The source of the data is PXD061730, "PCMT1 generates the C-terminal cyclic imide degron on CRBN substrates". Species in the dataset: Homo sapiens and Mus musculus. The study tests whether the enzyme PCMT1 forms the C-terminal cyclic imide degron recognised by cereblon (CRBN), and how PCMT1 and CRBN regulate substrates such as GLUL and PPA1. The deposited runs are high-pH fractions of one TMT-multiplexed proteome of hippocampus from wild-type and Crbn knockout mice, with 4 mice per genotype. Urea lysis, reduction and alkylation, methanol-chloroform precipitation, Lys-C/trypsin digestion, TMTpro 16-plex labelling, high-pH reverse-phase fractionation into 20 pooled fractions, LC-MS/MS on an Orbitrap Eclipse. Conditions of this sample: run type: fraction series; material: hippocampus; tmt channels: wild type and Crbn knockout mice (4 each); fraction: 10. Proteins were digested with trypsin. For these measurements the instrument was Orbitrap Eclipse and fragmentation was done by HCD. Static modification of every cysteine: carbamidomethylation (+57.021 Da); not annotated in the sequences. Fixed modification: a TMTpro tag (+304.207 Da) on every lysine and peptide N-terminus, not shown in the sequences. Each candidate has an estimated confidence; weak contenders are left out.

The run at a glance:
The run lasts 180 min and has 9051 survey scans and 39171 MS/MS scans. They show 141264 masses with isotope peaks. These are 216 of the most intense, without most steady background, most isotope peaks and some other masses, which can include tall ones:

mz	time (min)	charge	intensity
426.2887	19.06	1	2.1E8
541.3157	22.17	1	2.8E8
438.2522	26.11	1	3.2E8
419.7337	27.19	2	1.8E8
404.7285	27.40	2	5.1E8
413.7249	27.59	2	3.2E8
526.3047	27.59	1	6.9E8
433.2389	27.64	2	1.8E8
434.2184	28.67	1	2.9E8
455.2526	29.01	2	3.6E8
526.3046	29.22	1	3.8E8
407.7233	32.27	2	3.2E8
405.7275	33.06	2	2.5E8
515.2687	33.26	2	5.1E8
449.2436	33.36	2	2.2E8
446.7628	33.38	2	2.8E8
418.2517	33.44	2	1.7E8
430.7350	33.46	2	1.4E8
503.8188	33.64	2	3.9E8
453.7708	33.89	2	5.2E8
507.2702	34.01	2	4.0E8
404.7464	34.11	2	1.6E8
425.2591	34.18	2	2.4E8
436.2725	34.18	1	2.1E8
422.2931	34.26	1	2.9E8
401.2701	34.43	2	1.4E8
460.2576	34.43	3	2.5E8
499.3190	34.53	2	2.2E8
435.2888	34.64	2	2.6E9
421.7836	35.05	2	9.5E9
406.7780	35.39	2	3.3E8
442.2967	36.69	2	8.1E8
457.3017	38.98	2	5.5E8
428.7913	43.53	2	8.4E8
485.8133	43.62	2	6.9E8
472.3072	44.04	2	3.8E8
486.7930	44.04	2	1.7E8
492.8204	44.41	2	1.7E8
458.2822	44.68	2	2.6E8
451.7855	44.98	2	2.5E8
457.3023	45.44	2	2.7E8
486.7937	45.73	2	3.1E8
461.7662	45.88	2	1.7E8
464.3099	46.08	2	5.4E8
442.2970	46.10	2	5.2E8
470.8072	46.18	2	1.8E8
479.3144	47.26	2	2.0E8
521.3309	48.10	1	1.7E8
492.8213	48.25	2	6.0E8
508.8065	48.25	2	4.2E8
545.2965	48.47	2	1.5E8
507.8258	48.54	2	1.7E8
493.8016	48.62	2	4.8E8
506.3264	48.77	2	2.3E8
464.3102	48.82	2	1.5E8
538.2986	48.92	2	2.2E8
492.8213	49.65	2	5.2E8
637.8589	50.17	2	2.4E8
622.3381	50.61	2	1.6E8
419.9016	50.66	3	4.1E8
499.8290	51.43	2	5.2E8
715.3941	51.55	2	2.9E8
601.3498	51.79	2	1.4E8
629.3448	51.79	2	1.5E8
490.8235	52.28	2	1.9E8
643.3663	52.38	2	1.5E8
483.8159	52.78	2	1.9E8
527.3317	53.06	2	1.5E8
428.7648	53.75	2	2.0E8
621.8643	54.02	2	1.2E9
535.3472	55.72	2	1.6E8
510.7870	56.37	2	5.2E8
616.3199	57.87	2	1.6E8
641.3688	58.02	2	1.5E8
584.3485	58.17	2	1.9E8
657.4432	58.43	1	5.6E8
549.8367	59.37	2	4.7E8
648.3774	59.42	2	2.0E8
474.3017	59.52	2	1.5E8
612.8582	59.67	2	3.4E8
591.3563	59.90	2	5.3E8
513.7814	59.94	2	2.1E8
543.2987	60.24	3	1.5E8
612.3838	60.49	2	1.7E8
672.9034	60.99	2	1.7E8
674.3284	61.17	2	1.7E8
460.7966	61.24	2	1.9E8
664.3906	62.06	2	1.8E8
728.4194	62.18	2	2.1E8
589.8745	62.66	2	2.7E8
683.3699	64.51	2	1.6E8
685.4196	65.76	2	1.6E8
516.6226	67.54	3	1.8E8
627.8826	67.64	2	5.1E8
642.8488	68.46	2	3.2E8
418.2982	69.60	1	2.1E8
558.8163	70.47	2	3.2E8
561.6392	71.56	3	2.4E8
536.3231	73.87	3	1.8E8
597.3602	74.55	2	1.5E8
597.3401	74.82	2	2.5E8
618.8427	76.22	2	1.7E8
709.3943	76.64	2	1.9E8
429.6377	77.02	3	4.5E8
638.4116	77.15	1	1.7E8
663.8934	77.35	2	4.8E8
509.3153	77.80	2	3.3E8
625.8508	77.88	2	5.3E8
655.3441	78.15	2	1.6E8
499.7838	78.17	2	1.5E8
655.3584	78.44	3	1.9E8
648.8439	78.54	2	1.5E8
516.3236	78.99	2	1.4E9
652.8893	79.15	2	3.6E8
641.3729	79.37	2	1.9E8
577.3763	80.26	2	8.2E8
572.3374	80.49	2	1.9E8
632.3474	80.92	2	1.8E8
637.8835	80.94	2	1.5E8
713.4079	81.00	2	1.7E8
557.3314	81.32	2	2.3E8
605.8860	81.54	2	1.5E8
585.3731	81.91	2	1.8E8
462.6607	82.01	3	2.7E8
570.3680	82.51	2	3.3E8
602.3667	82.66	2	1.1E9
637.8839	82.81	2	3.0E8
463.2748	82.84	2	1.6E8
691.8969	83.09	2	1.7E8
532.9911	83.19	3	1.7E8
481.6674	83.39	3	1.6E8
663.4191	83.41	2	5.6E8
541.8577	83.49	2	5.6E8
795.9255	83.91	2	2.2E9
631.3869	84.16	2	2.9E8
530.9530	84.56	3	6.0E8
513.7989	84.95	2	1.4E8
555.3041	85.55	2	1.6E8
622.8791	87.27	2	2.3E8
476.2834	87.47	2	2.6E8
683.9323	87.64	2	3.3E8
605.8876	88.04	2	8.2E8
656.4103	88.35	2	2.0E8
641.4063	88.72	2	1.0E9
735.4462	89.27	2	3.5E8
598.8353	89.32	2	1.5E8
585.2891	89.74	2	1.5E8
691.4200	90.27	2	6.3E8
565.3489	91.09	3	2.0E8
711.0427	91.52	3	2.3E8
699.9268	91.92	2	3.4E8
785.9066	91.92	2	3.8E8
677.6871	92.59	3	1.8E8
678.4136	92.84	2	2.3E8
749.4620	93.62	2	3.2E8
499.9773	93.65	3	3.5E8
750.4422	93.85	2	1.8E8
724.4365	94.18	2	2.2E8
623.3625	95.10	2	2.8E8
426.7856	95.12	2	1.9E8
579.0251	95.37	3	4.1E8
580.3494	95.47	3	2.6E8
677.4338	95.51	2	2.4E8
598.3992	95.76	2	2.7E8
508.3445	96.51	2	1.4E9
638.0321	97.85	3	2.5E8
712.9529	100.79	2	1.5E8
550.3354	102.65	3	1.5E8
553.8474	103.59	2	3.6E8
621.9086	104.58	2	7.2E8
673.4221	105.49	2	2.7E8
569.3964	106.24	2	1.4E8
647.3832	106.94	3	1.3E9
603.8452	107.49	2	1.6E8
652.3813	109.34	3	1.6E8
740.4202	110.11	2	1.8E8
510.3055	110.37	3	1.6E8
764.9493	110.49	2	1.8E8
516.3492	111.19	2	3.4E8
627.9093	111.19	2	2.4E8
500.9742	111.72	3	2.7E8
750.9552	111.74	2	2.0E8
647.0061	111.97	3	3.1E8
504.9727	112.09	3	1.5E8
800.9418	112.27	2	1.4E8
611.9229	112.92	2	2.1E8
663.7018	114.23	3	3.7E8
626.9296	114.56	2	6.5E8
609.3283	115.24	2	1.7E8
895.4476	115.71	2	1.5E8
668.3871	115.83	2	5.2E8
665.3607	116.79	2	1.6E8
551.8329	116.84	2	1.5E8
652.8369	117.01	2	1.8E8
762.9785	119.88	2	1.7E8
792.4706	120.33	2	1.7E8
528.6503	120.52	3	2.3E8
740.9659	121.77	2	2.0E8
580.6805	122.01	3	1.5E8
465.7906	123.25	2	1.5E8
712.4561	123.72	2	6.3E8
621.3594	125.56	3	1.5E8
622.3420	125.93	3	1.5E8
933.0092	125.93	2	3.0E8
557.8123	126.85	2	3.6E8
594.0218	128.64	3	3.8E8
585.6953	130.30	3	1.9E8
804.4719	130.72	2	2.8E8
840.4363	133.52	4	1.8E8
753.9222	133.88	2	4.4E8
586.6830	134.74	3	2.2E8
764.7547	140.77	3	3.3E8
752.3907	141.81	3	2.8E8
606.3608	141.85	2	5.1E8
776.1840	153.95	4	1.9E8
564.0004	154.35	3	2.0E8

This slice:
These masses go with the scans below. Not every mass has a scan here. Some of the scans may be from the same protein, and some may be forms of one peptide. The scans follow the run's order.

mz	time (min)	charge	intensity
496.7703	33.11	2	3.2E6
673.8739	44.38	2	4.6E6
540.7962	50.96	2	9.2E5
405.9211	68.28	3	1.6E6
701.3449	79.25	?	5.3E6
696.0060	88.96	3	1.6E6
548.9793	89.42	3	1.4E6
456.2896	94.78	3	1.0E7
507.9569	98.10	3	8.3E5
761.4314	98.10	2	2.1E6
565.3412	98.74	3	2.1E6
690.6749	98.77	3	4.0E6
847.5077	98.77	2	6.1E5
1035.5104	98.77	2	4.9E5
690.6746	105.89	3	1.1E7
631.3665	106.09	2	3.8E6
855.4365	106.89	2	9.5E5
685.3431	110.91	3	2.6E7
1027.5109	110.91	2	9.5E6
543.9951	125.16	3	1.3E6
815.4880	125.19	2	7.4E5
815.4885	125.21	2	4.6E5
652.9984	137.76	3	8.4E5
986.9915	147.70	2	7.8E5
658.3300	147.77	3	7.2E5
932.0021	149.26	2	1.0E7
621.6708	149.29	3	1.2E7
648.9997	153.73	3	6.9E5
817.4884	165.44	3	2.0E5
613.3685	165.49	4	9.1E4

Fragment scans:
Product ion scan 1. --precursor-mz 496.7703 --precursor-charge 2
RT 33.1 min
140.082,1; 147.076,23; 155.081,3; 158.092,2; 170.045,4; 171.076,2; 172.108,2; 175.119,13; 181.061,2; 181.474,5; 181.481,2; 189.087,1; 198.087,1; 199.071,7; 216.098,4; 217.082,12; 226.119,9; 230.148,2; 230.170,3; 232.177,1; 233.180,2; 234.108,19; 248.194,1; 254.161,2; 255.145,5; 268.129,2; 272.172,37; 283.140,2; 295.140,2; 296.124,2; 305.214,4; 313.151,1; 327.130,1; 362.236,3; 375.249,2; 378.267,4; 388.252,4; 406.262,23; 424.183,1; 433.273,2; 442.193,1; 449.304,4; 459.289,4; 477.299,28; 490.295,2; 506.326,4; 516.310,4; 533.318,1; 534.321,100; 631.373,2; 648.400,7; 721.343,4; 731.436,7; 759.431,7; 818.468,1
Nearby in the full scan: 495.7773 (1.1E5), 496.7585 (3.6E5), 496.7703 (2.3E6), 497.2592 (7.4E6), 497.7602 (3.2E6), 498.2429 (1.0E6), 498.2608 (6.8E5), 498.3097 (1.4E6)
Ions assigned:
y1: 147.076
y2: 234.108
b1: 406.262
b2: 477.299
b3: 534.321
b4: 631.373
b5: 759.431
y2-18: 216.098
y2-17: 217.082
y4-17: 442.193
b2-18: 459.289
b3-18: 516.310
a1: 378.267
a2: 449.304
a3: 506.326
a5: 731.436
int GP: 155.081
int PQ: 226.119
int GPQ: 283.140
int PQS-18: 295.140
int PQS: 313.151
cleaved tag: 305.214
What it could be:
- TAGPQSQ (confidence 0.99)
Source protein: Alpha-adducin (Add1, Q9QYC0) (or a close relative)

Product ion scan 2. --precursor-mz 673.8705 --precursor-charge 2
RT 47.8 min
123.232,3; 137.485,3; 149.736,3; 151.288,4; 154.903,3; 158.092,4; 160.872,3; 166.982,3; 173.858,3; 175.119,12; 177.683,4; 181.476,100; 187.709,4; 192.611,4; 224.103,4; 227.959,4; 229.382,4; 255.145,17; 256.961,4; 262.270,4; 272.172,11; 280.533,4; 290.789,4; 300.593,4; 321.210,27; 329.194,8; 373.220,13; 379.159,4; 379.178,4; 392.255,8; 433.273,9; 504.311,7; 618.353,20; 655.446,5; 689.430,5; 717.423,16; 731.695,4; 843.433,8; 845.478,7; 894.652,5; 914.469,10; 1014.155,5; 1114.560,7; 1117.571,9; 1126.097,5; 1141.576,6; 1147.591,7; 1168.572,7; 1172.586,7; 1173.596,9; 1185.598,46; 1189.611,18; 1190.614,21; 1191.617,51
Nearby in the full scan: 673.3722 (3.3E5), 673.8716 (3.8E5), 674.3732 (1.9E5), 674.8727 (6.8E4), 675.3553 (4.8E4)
Ions assigned:
y1: 175.119
y2: 272.172
y3: 373.220
y7: 843.433
y8: 914.469
b1: 433.273
b2: 504.311
b3: 618.353
b4: 717.423
b5: 845.478
y1-17: 158.092
y2-17: 255.145
a4: 689.430
What it could be:
- QANVQETPR (confidence 0.99)
Source protein: Acid sphingomyelinase-like phosphodiesterase 3b (Smpdl3b, P58242)

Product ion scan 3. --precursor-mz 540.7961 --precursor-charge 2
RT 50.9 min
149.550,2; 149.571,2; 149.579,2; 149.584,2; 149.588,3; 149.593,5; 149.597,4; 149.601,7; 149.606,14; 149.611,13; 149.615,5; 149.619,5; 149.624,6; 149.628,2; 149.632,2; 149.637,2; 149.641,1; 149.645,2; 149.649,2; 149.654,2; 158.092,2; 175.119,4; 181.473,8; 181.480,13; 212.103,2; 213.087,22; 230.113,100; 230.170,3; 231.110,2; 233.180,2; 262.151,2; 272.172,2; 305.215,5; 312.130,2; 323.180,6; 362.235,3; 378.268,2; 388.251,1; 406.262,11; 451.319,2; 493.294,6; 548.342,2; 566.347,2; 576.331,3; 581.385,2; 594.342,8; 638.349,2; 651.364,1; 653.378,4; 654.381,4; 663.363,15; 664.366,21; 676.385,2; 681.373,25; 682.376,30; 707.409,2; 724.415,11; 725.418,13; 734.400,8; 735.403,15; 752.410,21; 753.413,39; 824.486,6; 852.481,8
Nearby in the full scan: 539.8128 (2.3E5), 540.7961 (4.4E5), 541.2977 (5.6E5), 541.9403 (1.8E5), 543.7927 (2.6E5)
Ions assigned:
y2: 230.113
b1: 406.262
b2: 493.294
b3: 594.342
b4: 681.373
b5: 752.410
y2-18: 212.103
y2-17: 213.087
b3-18: 576.331
b4-18: 663.363
b5-18: 734.400
a1: 378.268
a3: 566.347
a4: 653.378
a5: 724.415
cleaved tag: 305.215
What it could be:
- TSTSAVPN (confidence 0.99)
Source protein: Alpha-adducin (Add1, Q9QYC0)

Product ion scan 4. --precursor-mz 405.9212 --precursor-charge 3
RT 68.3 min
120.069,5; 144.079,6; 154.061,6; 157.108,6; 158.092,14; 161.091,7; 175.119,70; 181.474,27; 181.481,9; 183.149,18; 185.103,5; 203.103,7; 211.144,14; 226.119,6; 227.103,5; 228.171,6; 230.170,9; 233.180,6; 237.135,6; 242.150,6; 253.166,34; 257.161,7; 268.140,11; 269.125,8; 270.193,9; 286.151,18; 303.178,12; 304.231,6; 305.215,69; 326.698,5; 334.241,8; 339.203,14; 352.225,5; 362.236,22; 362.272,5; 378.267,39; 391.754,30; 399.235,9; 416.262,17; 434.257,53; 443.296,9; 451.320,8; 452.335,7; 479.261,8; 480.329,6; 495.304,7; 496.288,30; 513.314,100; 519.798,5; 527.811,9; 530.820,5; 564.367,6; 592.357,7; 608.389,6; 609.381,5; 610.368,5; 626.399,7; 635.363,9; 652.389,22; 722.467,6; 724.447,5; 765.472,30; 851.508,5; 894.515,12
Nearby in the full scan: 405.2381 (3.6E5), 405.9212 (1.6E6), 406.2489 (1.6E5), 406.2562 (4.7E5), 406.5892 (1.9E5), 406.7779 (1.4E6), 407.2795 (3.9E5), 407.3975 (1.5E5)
Ions assigned:
y1: 175.119
y2: 303.178
y3: 416.262
y4: 513.314
y4^2: 257.161
y6^2: 391.754
b1: 434.257
b3^2: 352.225
y1-18: 157.108
y1-17: 158.092
y2-17: 286.151
y3-17: 399.235
y4-18: 495.304
y4-17: 496.288
y5-17: 652.389
y5-17^2: 326.698
y6-17: 765.472
int PL-28: 183.149
int PL: 211.144
int LQ: 242.150
int IR: 270.193
int PLQ: 339.203
int IRPL: 480.329
cleaved tag: 305.215
What it could be:
- EIRPLQR (confidence 0.99)
Source protein: DmX-like protein 1 (Dmxl1, Q6PNC0)

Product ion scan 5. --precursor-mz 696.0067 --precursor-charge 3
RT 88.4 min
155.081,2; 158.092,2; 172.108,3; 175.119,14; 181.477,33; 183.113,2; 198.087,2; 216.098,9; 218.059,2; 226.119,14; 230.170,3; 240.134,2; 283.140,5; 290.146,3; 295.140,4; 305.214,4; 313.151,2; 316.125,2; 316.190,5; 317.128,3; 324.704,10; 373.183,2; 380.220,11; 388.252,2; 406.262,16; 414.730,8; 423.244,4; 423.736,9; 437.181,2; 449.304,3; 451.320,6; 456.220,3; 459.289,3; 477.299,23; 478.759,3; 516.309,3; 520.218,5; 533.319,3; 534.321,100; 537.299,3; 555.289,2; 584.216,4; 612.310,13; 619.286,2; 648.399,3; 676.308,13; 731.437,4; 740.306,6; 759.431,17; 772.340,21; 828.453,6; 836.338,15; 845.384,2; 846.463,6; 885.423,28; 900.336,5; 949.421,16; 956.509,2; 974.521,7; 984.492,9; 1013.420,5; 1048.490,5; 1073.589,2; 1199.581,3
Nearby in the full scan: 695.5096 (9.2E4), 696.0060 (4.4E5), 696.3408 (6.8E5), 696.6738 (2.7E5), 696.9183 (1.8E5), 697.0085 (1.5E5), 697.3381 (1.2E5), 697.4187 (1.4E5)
Against scan 1, this peptide measures about 1093.47 Da heavier. Shared peaks include scan 1's b1, b2, b3 and b5.
Ions assigned:
y1: 175.119
y2: 290.146
y3: 437.181
y4: 584.216
y6: 740.306
y7: 900.336
y8: 1013.420
b1: 406.262
b2: 477.299
b3: 534.321
b5: 759.431
b6: 846.463
b7: 974.521
b8: 1073.589
y1-17: 158.092
y3-64: 373.183
y4-64: 520.218
y5-64: 619.286
y6-64: 676.308
y7-64: 836.338
y8-64: 949.421
y9-64: 1048.490
b2-18: 459.289
b3-18: 516.309
b6-18: 828.453
b7-18: 956.509
a2: 449.304
a5: 731.437
int GP: 155.081
int QS-18: 198.087
int QS: 216.098
int CG: 218.059
int PQ: 226.119
int GPQ: 283.140
int PQS-18: 295.140
int PQS: 313.151
int CGV: 317.128
cleaved tag: 305.214
What it could be:
- TAGPQSQVLCGVM[Oxidation]M[Oxidation]DR (confidence 0.99)
Source protein: Alpha-adducin (Add1, Q9QYC0)

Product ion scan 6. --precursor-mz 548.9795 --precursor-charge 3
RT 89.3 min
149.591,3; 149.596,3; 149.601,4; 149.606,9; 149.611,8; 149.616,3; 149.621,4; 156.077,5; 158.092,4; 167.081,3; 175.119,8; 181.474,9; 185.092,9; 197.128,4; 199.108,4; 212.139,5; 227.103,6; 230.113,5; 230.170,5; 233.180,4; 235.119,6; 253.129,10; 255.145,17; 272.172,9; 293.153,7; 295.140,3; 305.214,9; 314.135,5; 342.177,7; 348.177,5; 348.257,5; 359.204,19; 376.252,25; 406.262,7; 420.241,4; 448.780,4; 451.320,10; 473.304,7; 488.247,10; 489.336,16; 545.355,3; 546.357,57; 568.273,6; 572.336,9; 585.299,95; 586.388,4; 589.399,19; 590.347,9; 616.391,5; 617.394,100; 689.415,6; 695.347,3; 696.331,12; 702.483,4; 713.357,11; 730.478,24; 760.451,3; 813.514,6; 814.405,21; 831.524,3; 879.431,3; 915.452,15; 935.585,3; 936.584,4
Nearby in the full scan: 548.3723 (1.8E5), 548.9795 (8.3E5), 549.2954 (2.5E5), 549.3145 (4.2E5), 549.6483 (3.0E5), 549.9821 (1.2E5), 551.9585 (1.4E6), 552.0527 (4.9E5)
Ions assigned:
y1: 175.119
y2: 272.172
y3: 359.204
y4: 488.247
y5: 585.299
y5^2: 293.153
y6: 713.357
y7: 814.405
y8: 915.452
b1: 376.252
b2: 489.336
b3: 546.357
b4: 617.394
b5: 730.478
b6: 831.524
y1-17: 158.092
y2-17: 255.145
y3-17: 342.177
y5-17: 568.273
y6-18: 695.347
y6-17: 696.331
y6-18^2: 348.177
b6-18: 813.514
a1: 348.257
a4: 589.399
a5: 702.483
int SP-18: 167.081
int SP: 185.092
int PE-28: 199.108
int PE: 227.103
int TQ: 230.113
int PES: 314.135
cleaved tag: 305.214
What it could be:
- AIGALTTQPESPR (confidence 0.99)
Source protein: Synaptic vesicle glycoprotein 2A (Sv2a, Q9JIS5)

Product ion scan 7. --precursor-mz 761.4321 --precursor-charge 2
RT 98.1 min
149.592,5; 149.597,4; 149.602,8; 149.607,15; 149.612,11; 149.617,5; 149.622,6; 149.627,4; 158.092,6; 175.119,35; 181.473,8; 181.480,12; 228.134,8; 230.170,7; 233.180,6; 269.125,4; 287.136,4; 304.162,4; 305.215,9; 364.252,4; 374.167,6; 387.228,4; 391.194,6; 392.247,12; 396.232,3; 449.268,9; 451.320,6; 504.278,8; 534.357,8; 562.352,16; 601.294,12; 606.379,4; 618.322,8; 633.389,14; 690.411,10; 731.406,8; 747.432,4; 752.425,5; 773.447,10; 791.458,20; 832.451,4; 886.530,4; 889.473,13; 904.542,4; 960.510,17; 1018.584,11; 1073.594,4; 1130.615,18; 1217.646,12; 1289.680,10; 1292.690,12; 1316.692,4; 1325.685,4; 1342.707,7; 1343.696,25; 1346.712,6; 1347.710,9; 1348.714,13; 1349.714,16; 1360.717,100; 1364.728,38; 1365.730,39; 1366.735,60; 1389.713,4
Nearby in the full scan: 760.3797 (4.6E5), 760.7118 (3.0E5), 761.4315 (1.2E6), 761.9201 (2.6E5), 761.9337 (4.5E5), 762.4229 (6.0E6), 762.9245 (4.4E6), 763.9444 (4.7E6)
Ions assigned:
y1: 175.119
y2: 304.162
y3: 391.194
y4: 504.278
y5: 618.322
y6: 731.406
y7: 832.451
y8: 889.473
y9: 960.510
y10: 1073.594
y11: 1130.615
b1: 392.247
b2: 449.268
b3: 562.352
b4: 633.389
b5: 690.411
b6: 791.458
b7: 904.542
b8: 1018.584
y1-17: 158.092
y2-17: 287.136
y3-17: 374.167
y5-17: 601.294
b6-18: 773.447
b7-18: 886.530
a1: 364.252
a3: 534.357
precursor-18^2: 752.425
cleaved tag: 305.215
What it could be:
- SGLAGTINLSER (confidence 0.99)
Source protein: DmX-like protein 1 (Dmxl1, Q6PNC0)

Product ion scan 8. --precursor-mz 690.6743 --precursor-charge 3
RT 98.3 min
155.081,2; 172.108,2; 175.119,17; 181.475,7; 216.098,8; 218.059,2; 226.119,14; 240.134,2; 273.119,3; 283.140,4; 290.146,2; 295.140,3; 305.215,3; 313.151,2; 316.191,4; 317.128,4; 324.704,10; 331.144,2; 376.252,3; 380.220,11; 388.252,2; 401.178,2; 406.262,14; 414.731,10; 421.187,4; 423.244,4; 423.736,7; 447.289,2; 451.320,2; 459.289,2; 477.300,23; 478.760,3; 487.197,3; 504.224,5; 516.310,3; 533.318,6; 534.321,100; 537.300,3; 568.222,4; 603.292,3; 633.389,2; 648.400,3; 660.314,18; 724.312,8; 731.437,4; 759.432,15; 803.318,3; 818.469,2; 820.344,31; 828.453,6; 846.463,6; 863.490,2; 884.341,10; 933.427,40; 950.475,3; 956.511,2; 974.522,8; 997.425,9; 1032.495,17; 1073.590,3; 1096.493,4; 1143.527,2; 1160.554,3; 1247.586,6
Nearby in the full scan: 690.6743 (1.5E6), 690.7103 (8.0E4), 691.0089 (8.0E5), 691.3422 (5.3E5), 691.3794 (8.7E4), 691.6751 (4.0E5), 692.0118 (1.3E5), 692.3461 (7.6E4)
Compared with scan 5, this peptide measures about 16.00 Da lighter. Shared peaks include that scan's b2, b3, b5, b6, b7, b8, y1 and y2. Shifted by that mass: scan 5's y3 to 421.187, y4 to 568.222, y6 to 724.312, y7 to 884.341, y8 to 997.425.
Ions assigned:
y1: 175.119
y2: 290.146
y3: 421.187
y4: 568.222
y6: 724.312
y7: 884.341
y8: 997.425
y9: 1096.493
b1: 406.262
b2: 477.300
b3: 534.321
b5: 759.432
b6: 846.463
b7: 974.522
b8: 1073.590
y2-17: 273.119
y4-64: 504.224
y5-64: 603.292
y6-64: 660.314
y7-64: 820.344
y8-64: 933.427
y9-64: 1032.495
y10-64: 1160.554
y11-64: 1247.586
b2-18: 459.289
b3-18: 516.310
b6-18: 828.453
b7-18: 956.511
a5: 731.437
a6: 818.469
int GP: 155.081
int QS: 216.098
int CG: 218.059
int PQ: 226.119
int GPQ: 283.140
int PQS-18: 295.140
int PQS: 313.151
int CGV: 317.128
int LCG: 331.144
cleaved tag: 305.215
What it could be:
- TAGPQSQVLCGVM[Oxidation]MDR (confidence 0.95)
Source protein: Alpha-adducin (Add1, Q9QYC0)

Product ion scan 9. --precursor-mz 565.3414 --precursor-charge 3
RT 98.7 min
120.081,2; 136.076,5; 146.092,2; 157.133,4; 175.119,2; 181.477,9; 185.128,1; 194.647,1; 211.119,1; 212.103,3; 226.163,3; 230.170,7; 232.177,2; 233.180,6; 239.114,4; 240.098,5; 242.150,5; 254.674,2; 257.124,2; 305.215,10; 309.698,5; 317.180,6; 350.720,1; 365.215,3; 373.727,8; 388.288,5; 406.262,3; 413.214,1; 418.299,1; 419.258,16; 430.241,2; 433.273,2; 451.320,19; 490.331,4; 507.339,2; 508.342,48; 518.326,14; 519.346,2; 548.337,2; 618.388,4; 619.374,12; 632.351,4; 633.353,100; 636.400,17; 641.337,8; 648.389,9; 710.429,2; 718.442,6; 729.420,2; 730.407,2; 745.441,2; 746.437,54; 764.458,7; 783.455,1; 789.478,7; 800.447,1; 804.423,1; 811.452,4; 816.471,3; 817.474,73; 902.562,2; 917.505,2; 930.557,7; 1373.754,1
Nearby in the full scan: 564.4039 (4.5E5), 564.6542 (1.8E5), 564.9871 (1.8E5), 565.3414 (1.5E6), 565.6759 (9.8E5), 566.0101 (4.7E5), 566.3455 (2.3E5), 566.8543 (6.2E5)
Ions assigned:
y1: 451.320
y1^2: 226.163
y2: 508.342
y2^2: 254.674
y3: 636.400
y4: 764.458
b1: 419.258
b2: 518.326
b3: 633.353
b4: 746.437
b5: 817.474
b6: 930.557
y3-18: 618.388
y3-17: 619.374
b5-17: 800.447
a2: 490.331
a4: 718.442
a5: 789.478
a6: 902.562
int LA-28: 157.133
int LA: 185.128
int IQ: 242.150
int QQ: 257.124
cleaved tag: 305.215
What it could be:
- NVDLAIQQGK (confidence 0.99)
Source protein: DmX-like protein 1 (Dmxl1, Q6PNC0)

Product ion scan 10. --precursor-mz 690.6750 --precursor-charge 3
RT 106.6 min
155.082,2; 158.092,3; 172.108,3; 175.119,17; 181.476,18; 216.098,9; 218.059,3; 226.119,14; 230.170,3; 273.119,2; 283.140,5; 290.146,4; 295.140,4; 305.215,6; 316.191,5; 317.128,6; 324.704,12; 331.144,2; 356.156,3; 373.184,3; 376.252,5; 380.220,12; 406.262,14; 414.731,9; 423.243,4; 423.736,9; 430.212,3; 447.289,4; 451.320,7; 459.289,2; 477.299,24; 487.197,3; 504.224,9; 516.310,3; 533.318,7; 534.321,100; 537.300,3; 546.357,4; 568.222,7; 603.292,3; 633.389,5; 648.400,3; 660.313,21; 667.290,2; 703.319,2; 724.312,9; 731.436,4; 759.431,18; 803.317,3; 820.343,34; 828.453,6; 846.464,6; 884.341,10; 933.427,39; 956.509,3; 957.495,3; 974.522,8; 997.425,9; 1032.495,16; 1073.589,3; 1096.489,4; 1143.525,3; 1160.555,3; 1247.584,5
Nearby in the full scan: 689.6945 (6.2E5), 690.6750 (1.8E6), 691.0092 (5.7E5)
Same precursor as scan 8, but 8 min later. A modification may sit on another residue here, which would move the fragments between the two sites. The peaks in common include scan 8's b8, y1, y2, y4, y6, y7, y8 and y9.
Ions assigned:
y1: 175.119
y2: 290.146
y4: 568.222
y5: 667.290
y6: 724.312
y7: 884.341
y8: 997.425
y9: 1096.489
b1: 406.262
b2: 477.299
b3: 534.321
b5: 759.431
b6: 846.464
b7: 974.522
b8: 1073.589
y1-17: 158.092
y2-17: 273.119
y3-64: 373.184
y4-64: 504.224
y5-64: 603.292
y6-64: 660.313
y7-64: 820.343
y8-64: 933.427
y9-64: 1032.495
y10-64: 1160.555
y11-64: 1247.584
b2-18: 459.289
b3-18: 516.310
b6-18: 828.453
b7-18: 956.509
b7-17: 957.495
a5: 731.436
int GP: 155.082
int QS: 216.098
int CG: 218.059
int PQ: 226.119
int GPQ: 283.140
int CGV: 317.128
int LCG: 331.144
int VLCG: 430.212
cleaved tag: 305.215
What it could be:
- TAGPQSQVLCGVMM[Oxidation]DR (confidence 0.55)
- TAGPQSQVLCGVM[Oxidation]MDR (confidence 0.45)
The site of the modification is ambiguous.
Source protein: Alpha-adducin (Add1, Q9QYC0)

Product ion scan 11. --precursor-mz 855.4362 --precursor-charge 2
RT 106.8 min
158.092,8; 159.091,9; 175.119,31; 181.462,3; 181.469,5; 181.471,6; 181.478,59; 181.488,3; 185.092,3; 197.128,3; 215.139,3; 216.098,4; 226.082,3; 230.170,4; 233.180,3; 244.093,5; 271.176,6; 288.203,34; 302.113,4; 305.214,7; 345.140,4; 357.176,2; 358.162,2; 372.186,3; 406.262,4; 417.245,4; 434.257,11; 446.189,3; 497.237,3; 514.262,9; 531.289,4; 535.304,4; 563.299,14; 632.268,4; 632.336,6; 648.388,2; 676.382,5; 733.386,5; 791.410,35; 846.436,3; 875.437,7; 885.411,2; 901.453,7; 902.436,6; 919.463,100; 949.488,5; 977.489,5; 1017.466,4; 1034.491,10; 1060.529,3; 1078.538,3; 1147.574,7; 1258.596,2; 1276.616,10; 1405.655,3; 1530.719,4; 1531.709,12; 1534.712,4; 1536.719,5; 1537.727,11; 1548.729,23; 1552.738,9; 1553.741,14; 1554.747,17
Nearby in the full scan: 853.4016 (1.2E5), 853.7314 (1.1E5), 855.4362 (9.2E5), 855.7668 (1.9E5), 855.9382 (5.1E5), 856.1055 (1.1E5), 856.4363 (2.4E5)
Ions assigned:
y1: 175.119
y2: 288.203
y3: 417.245
y4: 531.289
y5: 632.336
y6: 733.386
y7: 919.463
y8: 1034.491
y9: 1147.574
y10: 1276.616
b1: 434.257
b2: 563.299
b3: 676.382
b4: 791.410
b5: 977.489
b6: 1078.538
y1-17: 158.092
y2-17: 271.176
y4-17: 514.262
y7-18: 901.453
y7-17: 902.436
y8-17: 1017.466
y10-18: 1258.596
b6-18: 1060.529
b9-17: 1405.655
a1: 406.262
a2: 535.304
a3: 648.388
precursor-18^2: 846.436
int TN: 216.098
int NE-18: 226.082
int NE: 244.093
int DW: 302.113
int TNE: 345.140
int NEL: 357.176
int ELD: 358.162
int TTNE: 446.189
imm(W): 159.091
cleaved tag: 305.214
What it could be:
- EELDWTTNELR (confidence 0.50)
- EEIDWTTNELR (confidence 0.50)
Leucine and isoleucine cannot be told apart here.
Source protein: Syntaxin-6 (Stx6, Q9JKK1) (or a close relative)

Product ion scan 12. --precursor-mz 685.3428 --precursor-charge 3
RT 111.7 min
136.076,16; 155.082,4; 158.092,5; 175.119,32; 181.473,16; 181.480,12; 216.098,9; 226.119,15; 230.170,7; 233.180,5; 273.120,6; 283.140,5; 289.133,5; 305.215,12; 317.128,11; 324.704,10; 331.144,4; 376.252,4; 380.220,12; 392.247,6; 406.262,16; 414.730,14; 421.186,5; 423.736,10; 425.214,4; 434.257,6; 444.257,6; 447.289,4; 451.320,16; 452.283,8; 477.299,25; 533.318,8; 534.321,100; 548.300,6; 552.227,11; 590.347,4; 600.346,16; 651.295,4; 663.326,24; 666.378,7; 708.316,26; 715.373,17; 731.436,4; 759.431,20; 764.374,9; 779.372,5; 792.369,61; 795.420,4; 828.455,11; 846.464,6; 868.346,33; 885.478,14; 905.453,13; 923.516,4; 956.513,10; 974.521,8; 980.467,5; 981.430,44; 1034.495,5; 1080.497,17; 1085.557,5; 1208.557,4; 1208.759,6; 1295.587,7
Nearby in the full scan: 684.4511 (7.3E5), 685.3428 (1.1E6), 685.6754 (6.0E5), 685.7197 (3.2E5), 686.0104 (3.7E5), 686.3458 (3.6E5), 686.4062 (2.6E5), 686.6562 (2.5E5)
Relative to scan 8, this peptide measures about 15.99 Da lighter. The peaks in common include scan 8's b1, b2, b3, b5, b6, b7, y1 and y3. Moved by the same mass: that scan's y4 to 552.227, y6 to 708.316, y7 to 868.346, y8 to 981.430, y9 to 1080.497.
Ions assigned:
y1: 175.119
y3: 421.186
y4: 552.227
y5: 651.295
y6: 708.316
y7: 868.346
y8: 981.430
y9: 1080.497
y10: 1208.557
y11: 1295.587
b1: 406.262
b2: 477.299
b3: 534.321
b5: 759.431
b6: 846.464
b7: 974.521
y1-17: 158.092
y2-17: 273.120
b6-18: 828.455
b7-18: 956.513
a5: 731.436
int GP: 155.082
int QS: 216.098
int PQ: 226.119
int GPQ: 283.140
int CGV: 317.128
int LCG: 331.144
cleaved tag: 305.215
What it could be:
- TAGPQSQVLCGVMMDR (confidence 0.99)
Source protein: Alpha-adducin (Add1, Q9QYC0)

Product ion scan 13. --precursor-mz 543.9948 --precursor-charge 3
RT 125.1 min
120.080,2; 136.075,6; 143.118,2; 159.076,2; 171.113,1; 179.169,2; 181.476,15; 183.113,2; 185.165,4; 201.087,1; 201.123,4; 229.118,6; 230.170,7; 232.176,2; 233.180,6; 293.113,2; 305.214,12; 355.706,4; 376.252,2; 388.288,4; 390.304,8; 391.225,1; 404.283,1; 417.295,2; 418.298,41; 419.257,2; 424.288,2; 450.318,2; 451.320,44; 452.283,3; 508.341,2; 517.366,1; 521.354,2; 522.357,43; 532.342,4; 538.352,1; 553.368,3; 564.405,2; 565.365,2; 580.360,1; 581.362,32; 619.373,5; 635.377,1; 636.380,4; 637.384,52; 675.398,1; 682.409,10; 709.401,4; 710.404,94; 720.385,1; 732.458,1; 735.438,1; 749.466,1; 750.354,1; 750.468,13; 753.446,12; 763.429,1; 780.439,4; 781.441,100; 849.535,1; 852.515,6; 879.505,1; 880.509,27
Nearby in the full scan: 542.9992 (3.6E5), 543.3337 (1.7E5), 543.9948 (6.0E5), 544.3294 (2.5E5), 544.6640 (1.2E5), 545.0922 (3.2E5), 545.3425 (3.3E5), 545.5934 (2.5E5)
Ions assigned:
y1: 451.320
y2: 522.357
y3: 637.384
y4: 750.468
y5: 849.535
b1: 418.298
b2: 581.362
b3: 710.404
b4: 781.441
b5: 880.509
y3-18: 619.373
y4-18: 732.458
b4-18: 763.429
a1: 390.304
a2: 553.368
a3: 682.409
a4: 753.446
a5: 852.515
int AV-28: 143.118
int AV: 171.113
int EA: 201.087
int ID-28: 201.123
int ID: 229.118
int YE: 293.113
imm(Y): 136.075
cleaved tag: 305.214
What it could be:
- LYEAVIDAK (confidence 0.99)
Source protein: DmX-like protein 1 (Dmxl1, Q6PNC0)

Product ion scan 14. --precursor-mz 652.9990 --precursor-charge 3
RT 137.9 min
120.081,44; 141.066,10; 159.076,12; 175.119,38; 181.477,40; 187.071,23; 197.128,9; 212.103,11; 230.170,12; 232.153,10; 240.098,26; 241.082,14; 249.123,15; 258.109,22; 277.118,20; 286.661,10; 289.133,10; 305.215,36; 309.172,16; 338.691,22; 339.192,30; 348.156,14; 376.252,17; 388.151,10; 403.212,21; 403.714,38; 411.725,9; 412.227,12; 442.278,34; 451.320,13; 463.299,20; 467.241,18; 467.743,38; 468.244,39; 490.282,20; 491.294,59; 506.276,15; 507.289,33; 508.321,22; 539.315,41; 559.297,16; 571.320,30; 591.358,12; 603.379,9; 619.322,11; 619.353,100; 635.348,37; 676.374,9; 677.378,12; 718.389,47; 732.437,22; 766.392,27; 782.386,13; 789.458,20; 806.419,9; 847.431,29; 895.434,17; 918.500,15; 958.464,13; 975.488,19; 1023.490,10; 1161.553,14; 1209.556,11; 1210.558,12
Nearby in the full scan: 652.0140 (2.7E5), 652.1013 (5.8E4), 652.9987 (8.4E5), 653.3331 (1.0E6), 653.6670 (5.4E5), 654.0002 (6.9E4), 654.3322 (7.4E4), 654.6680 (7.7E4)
Ions assigned:
y1: 175.119
y4: 506.276
y6: 782.386
b1: 491.294
b2: 619.353
b3: 732.437
b4: 789.458
b5: 918.500
y4-64: 442.278
y5-64: 571.320
y6-64: 718.389
y7-64: 847.431
y8-64: 975.488
y10-64: 1161.553
a1: 463.299
a2: 591.358
int FEA: 348.156
imm(F): 120.081
cleaved tag: 305.215
What it could be:
- WQIGEQEFEALM[Oxidation]R (confidence 0.95)
Source protein: Alpha-adducin (Add1, Q9QYC0)

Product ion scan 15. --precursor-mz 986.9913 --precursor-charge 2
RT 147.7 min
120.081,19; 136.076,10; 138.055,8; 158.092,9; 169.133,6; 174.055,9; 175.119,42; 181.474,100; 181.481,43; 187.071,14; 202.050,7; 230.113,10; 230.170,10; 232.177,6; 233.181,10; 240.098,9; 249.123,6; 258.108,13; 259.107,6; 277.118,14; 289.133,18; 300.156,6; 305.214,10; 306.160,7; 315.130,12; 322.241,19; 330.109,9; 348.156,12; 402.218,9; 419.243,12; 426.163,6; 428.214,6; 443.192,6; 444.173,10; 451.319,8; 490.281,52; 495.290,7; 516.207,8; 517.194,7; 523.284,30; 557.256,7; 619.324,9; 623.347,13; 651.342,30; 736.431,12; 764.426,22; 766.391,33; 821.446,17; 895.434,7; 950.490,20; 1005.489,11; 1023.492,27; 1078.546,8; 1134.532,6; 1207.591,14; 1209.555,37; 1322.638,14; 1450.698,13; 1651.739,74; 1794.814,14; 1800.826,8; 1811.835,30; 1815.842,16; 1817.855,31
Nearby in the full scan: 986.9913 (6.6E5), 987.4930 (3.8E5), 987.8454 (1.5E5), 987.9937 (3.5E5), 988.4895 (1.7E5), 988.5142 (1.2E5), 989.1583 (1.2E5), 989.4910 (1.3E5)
Ions assigned:
y1: 175.119
y2: 306.160
y3: 419.243
y4: 490.281
y5: 619.324
y6: 766.391
y7: 895.434
y8: 1023.492
y10: 1209.555
y11: 1322.638
y12: 1450.698
b1: 523.284
b2: 651.342
b3: 764.426
b4: 821.446
b5: 950.490
b6: 1078.546
b7: 1207.591
y1-17: 158.092
y2-17: 289.133
y3-17: 402.218
y8-18: 1005.489
y9-18: 1134.532
a1: 495.290
a2: 623.347
a3: 736.431
int GE: 187.071
int EQ-28: 230.113
int EQ-18: 240.098
int EF-28: 249.123
int EQ: 258.108
int EF-18: 259.107
int EF: 277.118
int IGE: 300.156
int GEQ: 315.130
int FEA: 348.156
int QIGE: 428.214
int GEQE: 444.173
imm(F): 120.081
cleaved tag: 305.214
What it could be:
- W[Dioxidation]QIGEQEFEALMR (confidence 0.90)
Source protein: Alpha-adducin (Add1, Q9QYC0)

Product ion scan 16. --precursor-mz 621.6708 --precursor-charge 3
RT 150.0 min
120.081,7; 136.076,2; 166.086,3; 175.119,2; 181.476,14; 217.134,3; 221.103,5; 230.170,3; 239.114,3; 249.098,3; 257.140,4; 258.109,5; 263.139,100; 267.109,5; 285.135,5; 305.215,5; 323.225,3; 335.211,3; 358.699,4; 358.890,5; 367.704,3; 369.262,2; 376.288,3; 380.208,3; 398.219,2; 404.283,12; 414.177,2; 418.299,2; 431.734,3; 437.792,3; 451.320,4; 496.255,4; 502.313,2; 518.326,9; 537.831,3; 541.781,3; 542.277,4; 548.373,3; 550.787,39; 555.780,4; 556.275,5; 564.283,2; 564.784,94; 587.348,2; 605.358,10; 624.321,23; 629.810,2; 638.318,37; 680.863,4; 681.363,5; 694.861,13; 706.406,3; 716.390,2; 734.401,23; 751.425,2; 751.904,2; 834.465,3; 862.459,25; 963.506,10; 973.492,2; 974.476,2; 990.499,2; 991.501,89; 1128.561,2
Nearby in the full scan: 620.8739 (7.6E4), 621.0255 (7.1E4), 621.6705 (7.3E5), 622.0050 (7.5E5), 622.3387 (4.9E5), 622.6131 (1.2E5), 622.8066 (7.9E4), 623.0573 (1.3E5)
Ions assigned:
y1: 166.086
y2: 263.139
b1: 404.283
b2: 518.326
b3: 605.358
b4: 734.401
b5: 862.459
b6: 991.501
b7: 1128.561
b7^2: 564.784
b8^2: 638.318
b9^2: 694.861
b3-18: 587.348
b4-18: 716.390
b6-18: 973.492
b6-17: 974.476
b7-18^2: 555.780
b7-17^2: 556.275
b8-17^2: 629.810
a1: 376.288
a4: 706.406
a5: 834.465
a6: 963.506
int EH-28: 239.114
int EH-18: 249.098
int HF-28: 257.140
int EQ: 258.109
int EH: 267.109
int HF: 285.135
int HFL: 398.219
int EHF: 414.177
imm(F): 120.081
cleaved tag: 305.215
What it could be:
- VNSEQEHFLIVPF (confidence 0.99)
Source protein: Alpha-adducin (Add1, Q9QYC0)

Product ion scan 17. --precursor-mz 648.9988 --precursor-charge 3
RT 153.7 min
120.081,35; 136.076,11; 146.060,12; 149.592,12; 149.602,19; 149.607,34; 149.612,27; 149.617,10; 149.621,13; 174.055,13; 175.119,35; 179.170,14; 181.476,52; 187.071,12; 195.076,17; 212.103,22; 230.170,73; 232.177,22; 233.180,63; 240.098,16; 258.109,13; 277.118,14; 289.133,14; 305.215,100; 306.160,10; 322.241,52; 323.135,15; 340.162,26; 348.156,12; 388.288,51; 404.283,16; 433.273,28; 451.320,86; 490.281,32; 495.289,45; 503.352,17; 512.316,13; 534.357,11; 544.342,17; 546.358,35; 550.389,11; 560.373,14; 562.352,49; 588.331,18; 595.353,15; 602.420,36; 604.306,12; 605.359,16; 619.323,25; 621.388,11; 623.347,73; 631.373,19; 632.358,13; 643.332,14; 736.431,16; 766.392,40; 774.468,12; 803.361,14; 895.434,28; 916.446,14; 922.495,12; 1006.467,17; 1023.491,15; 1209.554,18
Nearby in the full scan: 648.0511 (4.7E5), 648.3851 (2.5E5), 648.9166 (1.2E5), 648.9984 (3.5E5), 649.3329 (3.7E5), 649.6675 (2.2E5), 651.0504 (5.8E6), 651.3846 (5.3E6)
Compared with scan 15, this peptide measures about 27.99 Da lighter. Shared peaks include that scan's y1, y2, y4, y5, y6, y7, y8 and y10. Moved by the same mass: that scan's b1 to 495.289, b2 to 623.347, b3 to 736.431, b5 to 922.495.
Ions assigned:
y1: 175.119
y2: 306.160
y4: 490.281
y5: 619.323
y6: 766.392
y7: 895.434
y8: 1023.491
y10: 1209.554
b1: 495.289
b2: 623.347
b3: 736.431
b5: 922.495
y2-17: 289.133
y8-17: 1006.467
a2: 595.353
int FEA: 348.156
imm(F): 120.081
cleaved tag: 305.215
What it could be:
- W[Trp->Kynurenin]QIGEQEFEALMR (confidence 0.90)
Source protein: Alpha-adducin (Add1, Q9QYC0)

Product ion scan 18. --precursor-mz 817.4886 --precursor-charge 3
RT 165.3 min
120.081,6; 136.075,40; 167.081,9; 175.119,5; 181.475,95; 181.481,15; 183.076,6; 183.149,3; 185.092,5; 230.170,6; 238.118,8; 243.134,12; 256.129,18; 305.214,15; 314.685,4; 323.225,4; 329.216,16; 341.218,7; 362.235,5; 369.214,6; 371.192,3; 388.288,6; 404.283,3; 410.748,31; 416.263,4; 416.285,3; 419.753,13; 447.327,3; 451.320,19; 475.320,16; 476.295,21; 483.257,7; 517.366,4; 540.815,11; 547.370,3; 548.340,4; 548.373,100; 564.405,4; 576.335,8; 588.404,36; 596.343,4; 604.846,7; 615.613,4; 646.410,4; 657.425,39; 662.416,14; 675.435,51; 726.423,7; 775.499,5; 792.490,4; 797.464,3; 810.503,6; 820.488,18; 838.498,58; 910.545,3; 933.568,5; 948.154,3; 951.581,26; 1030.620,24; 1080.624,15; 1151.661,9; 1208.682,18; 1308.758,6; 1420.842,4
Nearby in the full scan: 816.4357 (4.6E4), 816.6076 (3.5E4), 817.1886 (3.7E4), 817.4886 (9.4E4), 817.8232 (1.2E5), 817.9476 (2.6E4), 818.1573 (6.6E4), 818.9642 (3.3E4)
Ions assigned:
y1: 451.320
y2: 548.373
y3: 662.416
y4: 775.499
y6: 933.568
y7: 1030.620
b1: 362.235
b2: 475.320
b3: 588.404
b4: 675.435
b5: 838.498
b6: 951.581
b7: 1080.624
b8: 1151.661
b9: 1208.682
b11: 1420.842
b4-18: 657.425
b5-18: 820.488
a2: 447.327
a5: 810.503
int PS-18: 167.081
int PS: 185.092
int PSA-18: 238.118
int LE: 243.134
int PSA: 256.129
int AGVL: 341.218
int LPSA: 369.214
int LEAG: 371.192
int PSALN: 483.257
imm(Y): 136.075
cleaved tag: 305.214
What it could be:
- GLISYLEAGVLPSALNPK (confidence 0.99)
Source protein: Mitochondrial dynamics protein MID51 (Mief1, Q8BGV8)

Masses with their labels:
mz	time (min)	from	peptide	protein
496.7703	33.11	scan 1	TAGPQSQ	Add1 (or a close relative)
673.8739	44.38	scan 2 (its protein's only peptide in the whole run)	QANVQETPR	Smpdl3b (rests on one peptide)
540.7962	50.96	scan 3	TSTSAVPN	Add1
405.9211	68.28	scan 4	EIRPLQR	Dmxl1
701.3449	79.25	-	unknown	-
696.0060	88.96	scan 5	TAGPQSQVLCGVM[Oxidation]M[Oxidation]DR	Add1
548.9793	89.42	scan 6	AIGALTTQPESPR	Sv2a
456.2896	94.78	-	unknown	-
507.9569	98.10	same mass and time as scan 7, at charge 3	SGLAGTINLSER	Dmxl1
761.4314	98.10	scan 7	SGLAGTINLSER	Dmxl1
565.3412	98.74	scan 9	NVDLAIQQGK	Dmxl1
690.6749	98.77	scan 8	TAGPQSQVLCGVM[Oxidation]MDR	Add1
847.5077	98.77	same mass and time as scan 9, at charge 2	NVDLAIQQGK	Dmxl1
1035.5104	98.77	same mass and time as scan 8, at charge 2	TAGPQSQVLCGVM[Oxidation]MDR	Add1
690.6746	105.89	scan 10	TAGPQSQVLCGVMM[Oxidation]DR (site uncertain)	Add1
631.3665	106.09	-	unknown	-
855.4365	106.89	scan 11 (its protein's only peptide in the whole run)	EELDWTTNELR (I or L uncertain)	Stx6 (or a close relative) (rests on one peptide)
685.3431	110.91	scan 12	TAGPQSQVLCGVMMDR	Add1
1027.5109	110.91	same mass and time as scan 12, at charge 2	TAGPQSQVLCGVMMDR	Add1
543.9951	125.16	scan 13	LYEAVIDAK	Dmxl1
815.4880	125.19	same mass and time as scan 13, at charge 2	LYEAVIDAK	Dmxl1
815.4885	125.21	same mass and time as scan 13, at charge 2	LYEAVIDAK	Dmxl1
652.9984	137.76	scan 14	WQIGEQEFEALM[Oxidation]R	Add1
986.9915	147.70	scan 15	W[Dioxidation]QIGEQEFEALMR	Add1
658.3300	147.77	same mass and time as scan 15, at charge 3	W[Dioxidation]QIGEQEFEALMR	Add1
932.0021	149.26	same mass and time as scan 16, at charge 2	VNSEQEHFLIVPF	Add1
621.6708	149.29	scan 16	VNSEQEHFLIVPF	Add1
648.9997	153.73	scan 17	W[Trp->Kynurenin]QIGEQEFEALMR	Add1
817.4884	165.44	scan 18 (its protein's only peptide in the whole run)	GLISYLEAGVLPSALNPK	Mief1 (rests on one peptide)
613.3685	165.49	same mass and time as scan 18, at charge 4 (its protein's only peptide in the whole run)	GLISYLEAGVLPSALNPK	Mief1 (rests on one peptide)

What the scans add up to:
- Scans 1, 3, 5, 8, 10, 12, 14, 15, 16 and 17: 5 peptides of Alpha-adducin (Add1, Q9QYC0). These scans cover residues 173-185, 370-382, 480-487 and 516-531 of its 735 residues. 1 of the peptides could also come from a close relative.
- Scans 4, 7, 9 and 13: 4 peptides of DmX-like protein 1 (Dmxl1, Q6PNC0). These scans cover residues 552-561, 770-778, 1844-1855 and 1980-1986 of its 3013 residues.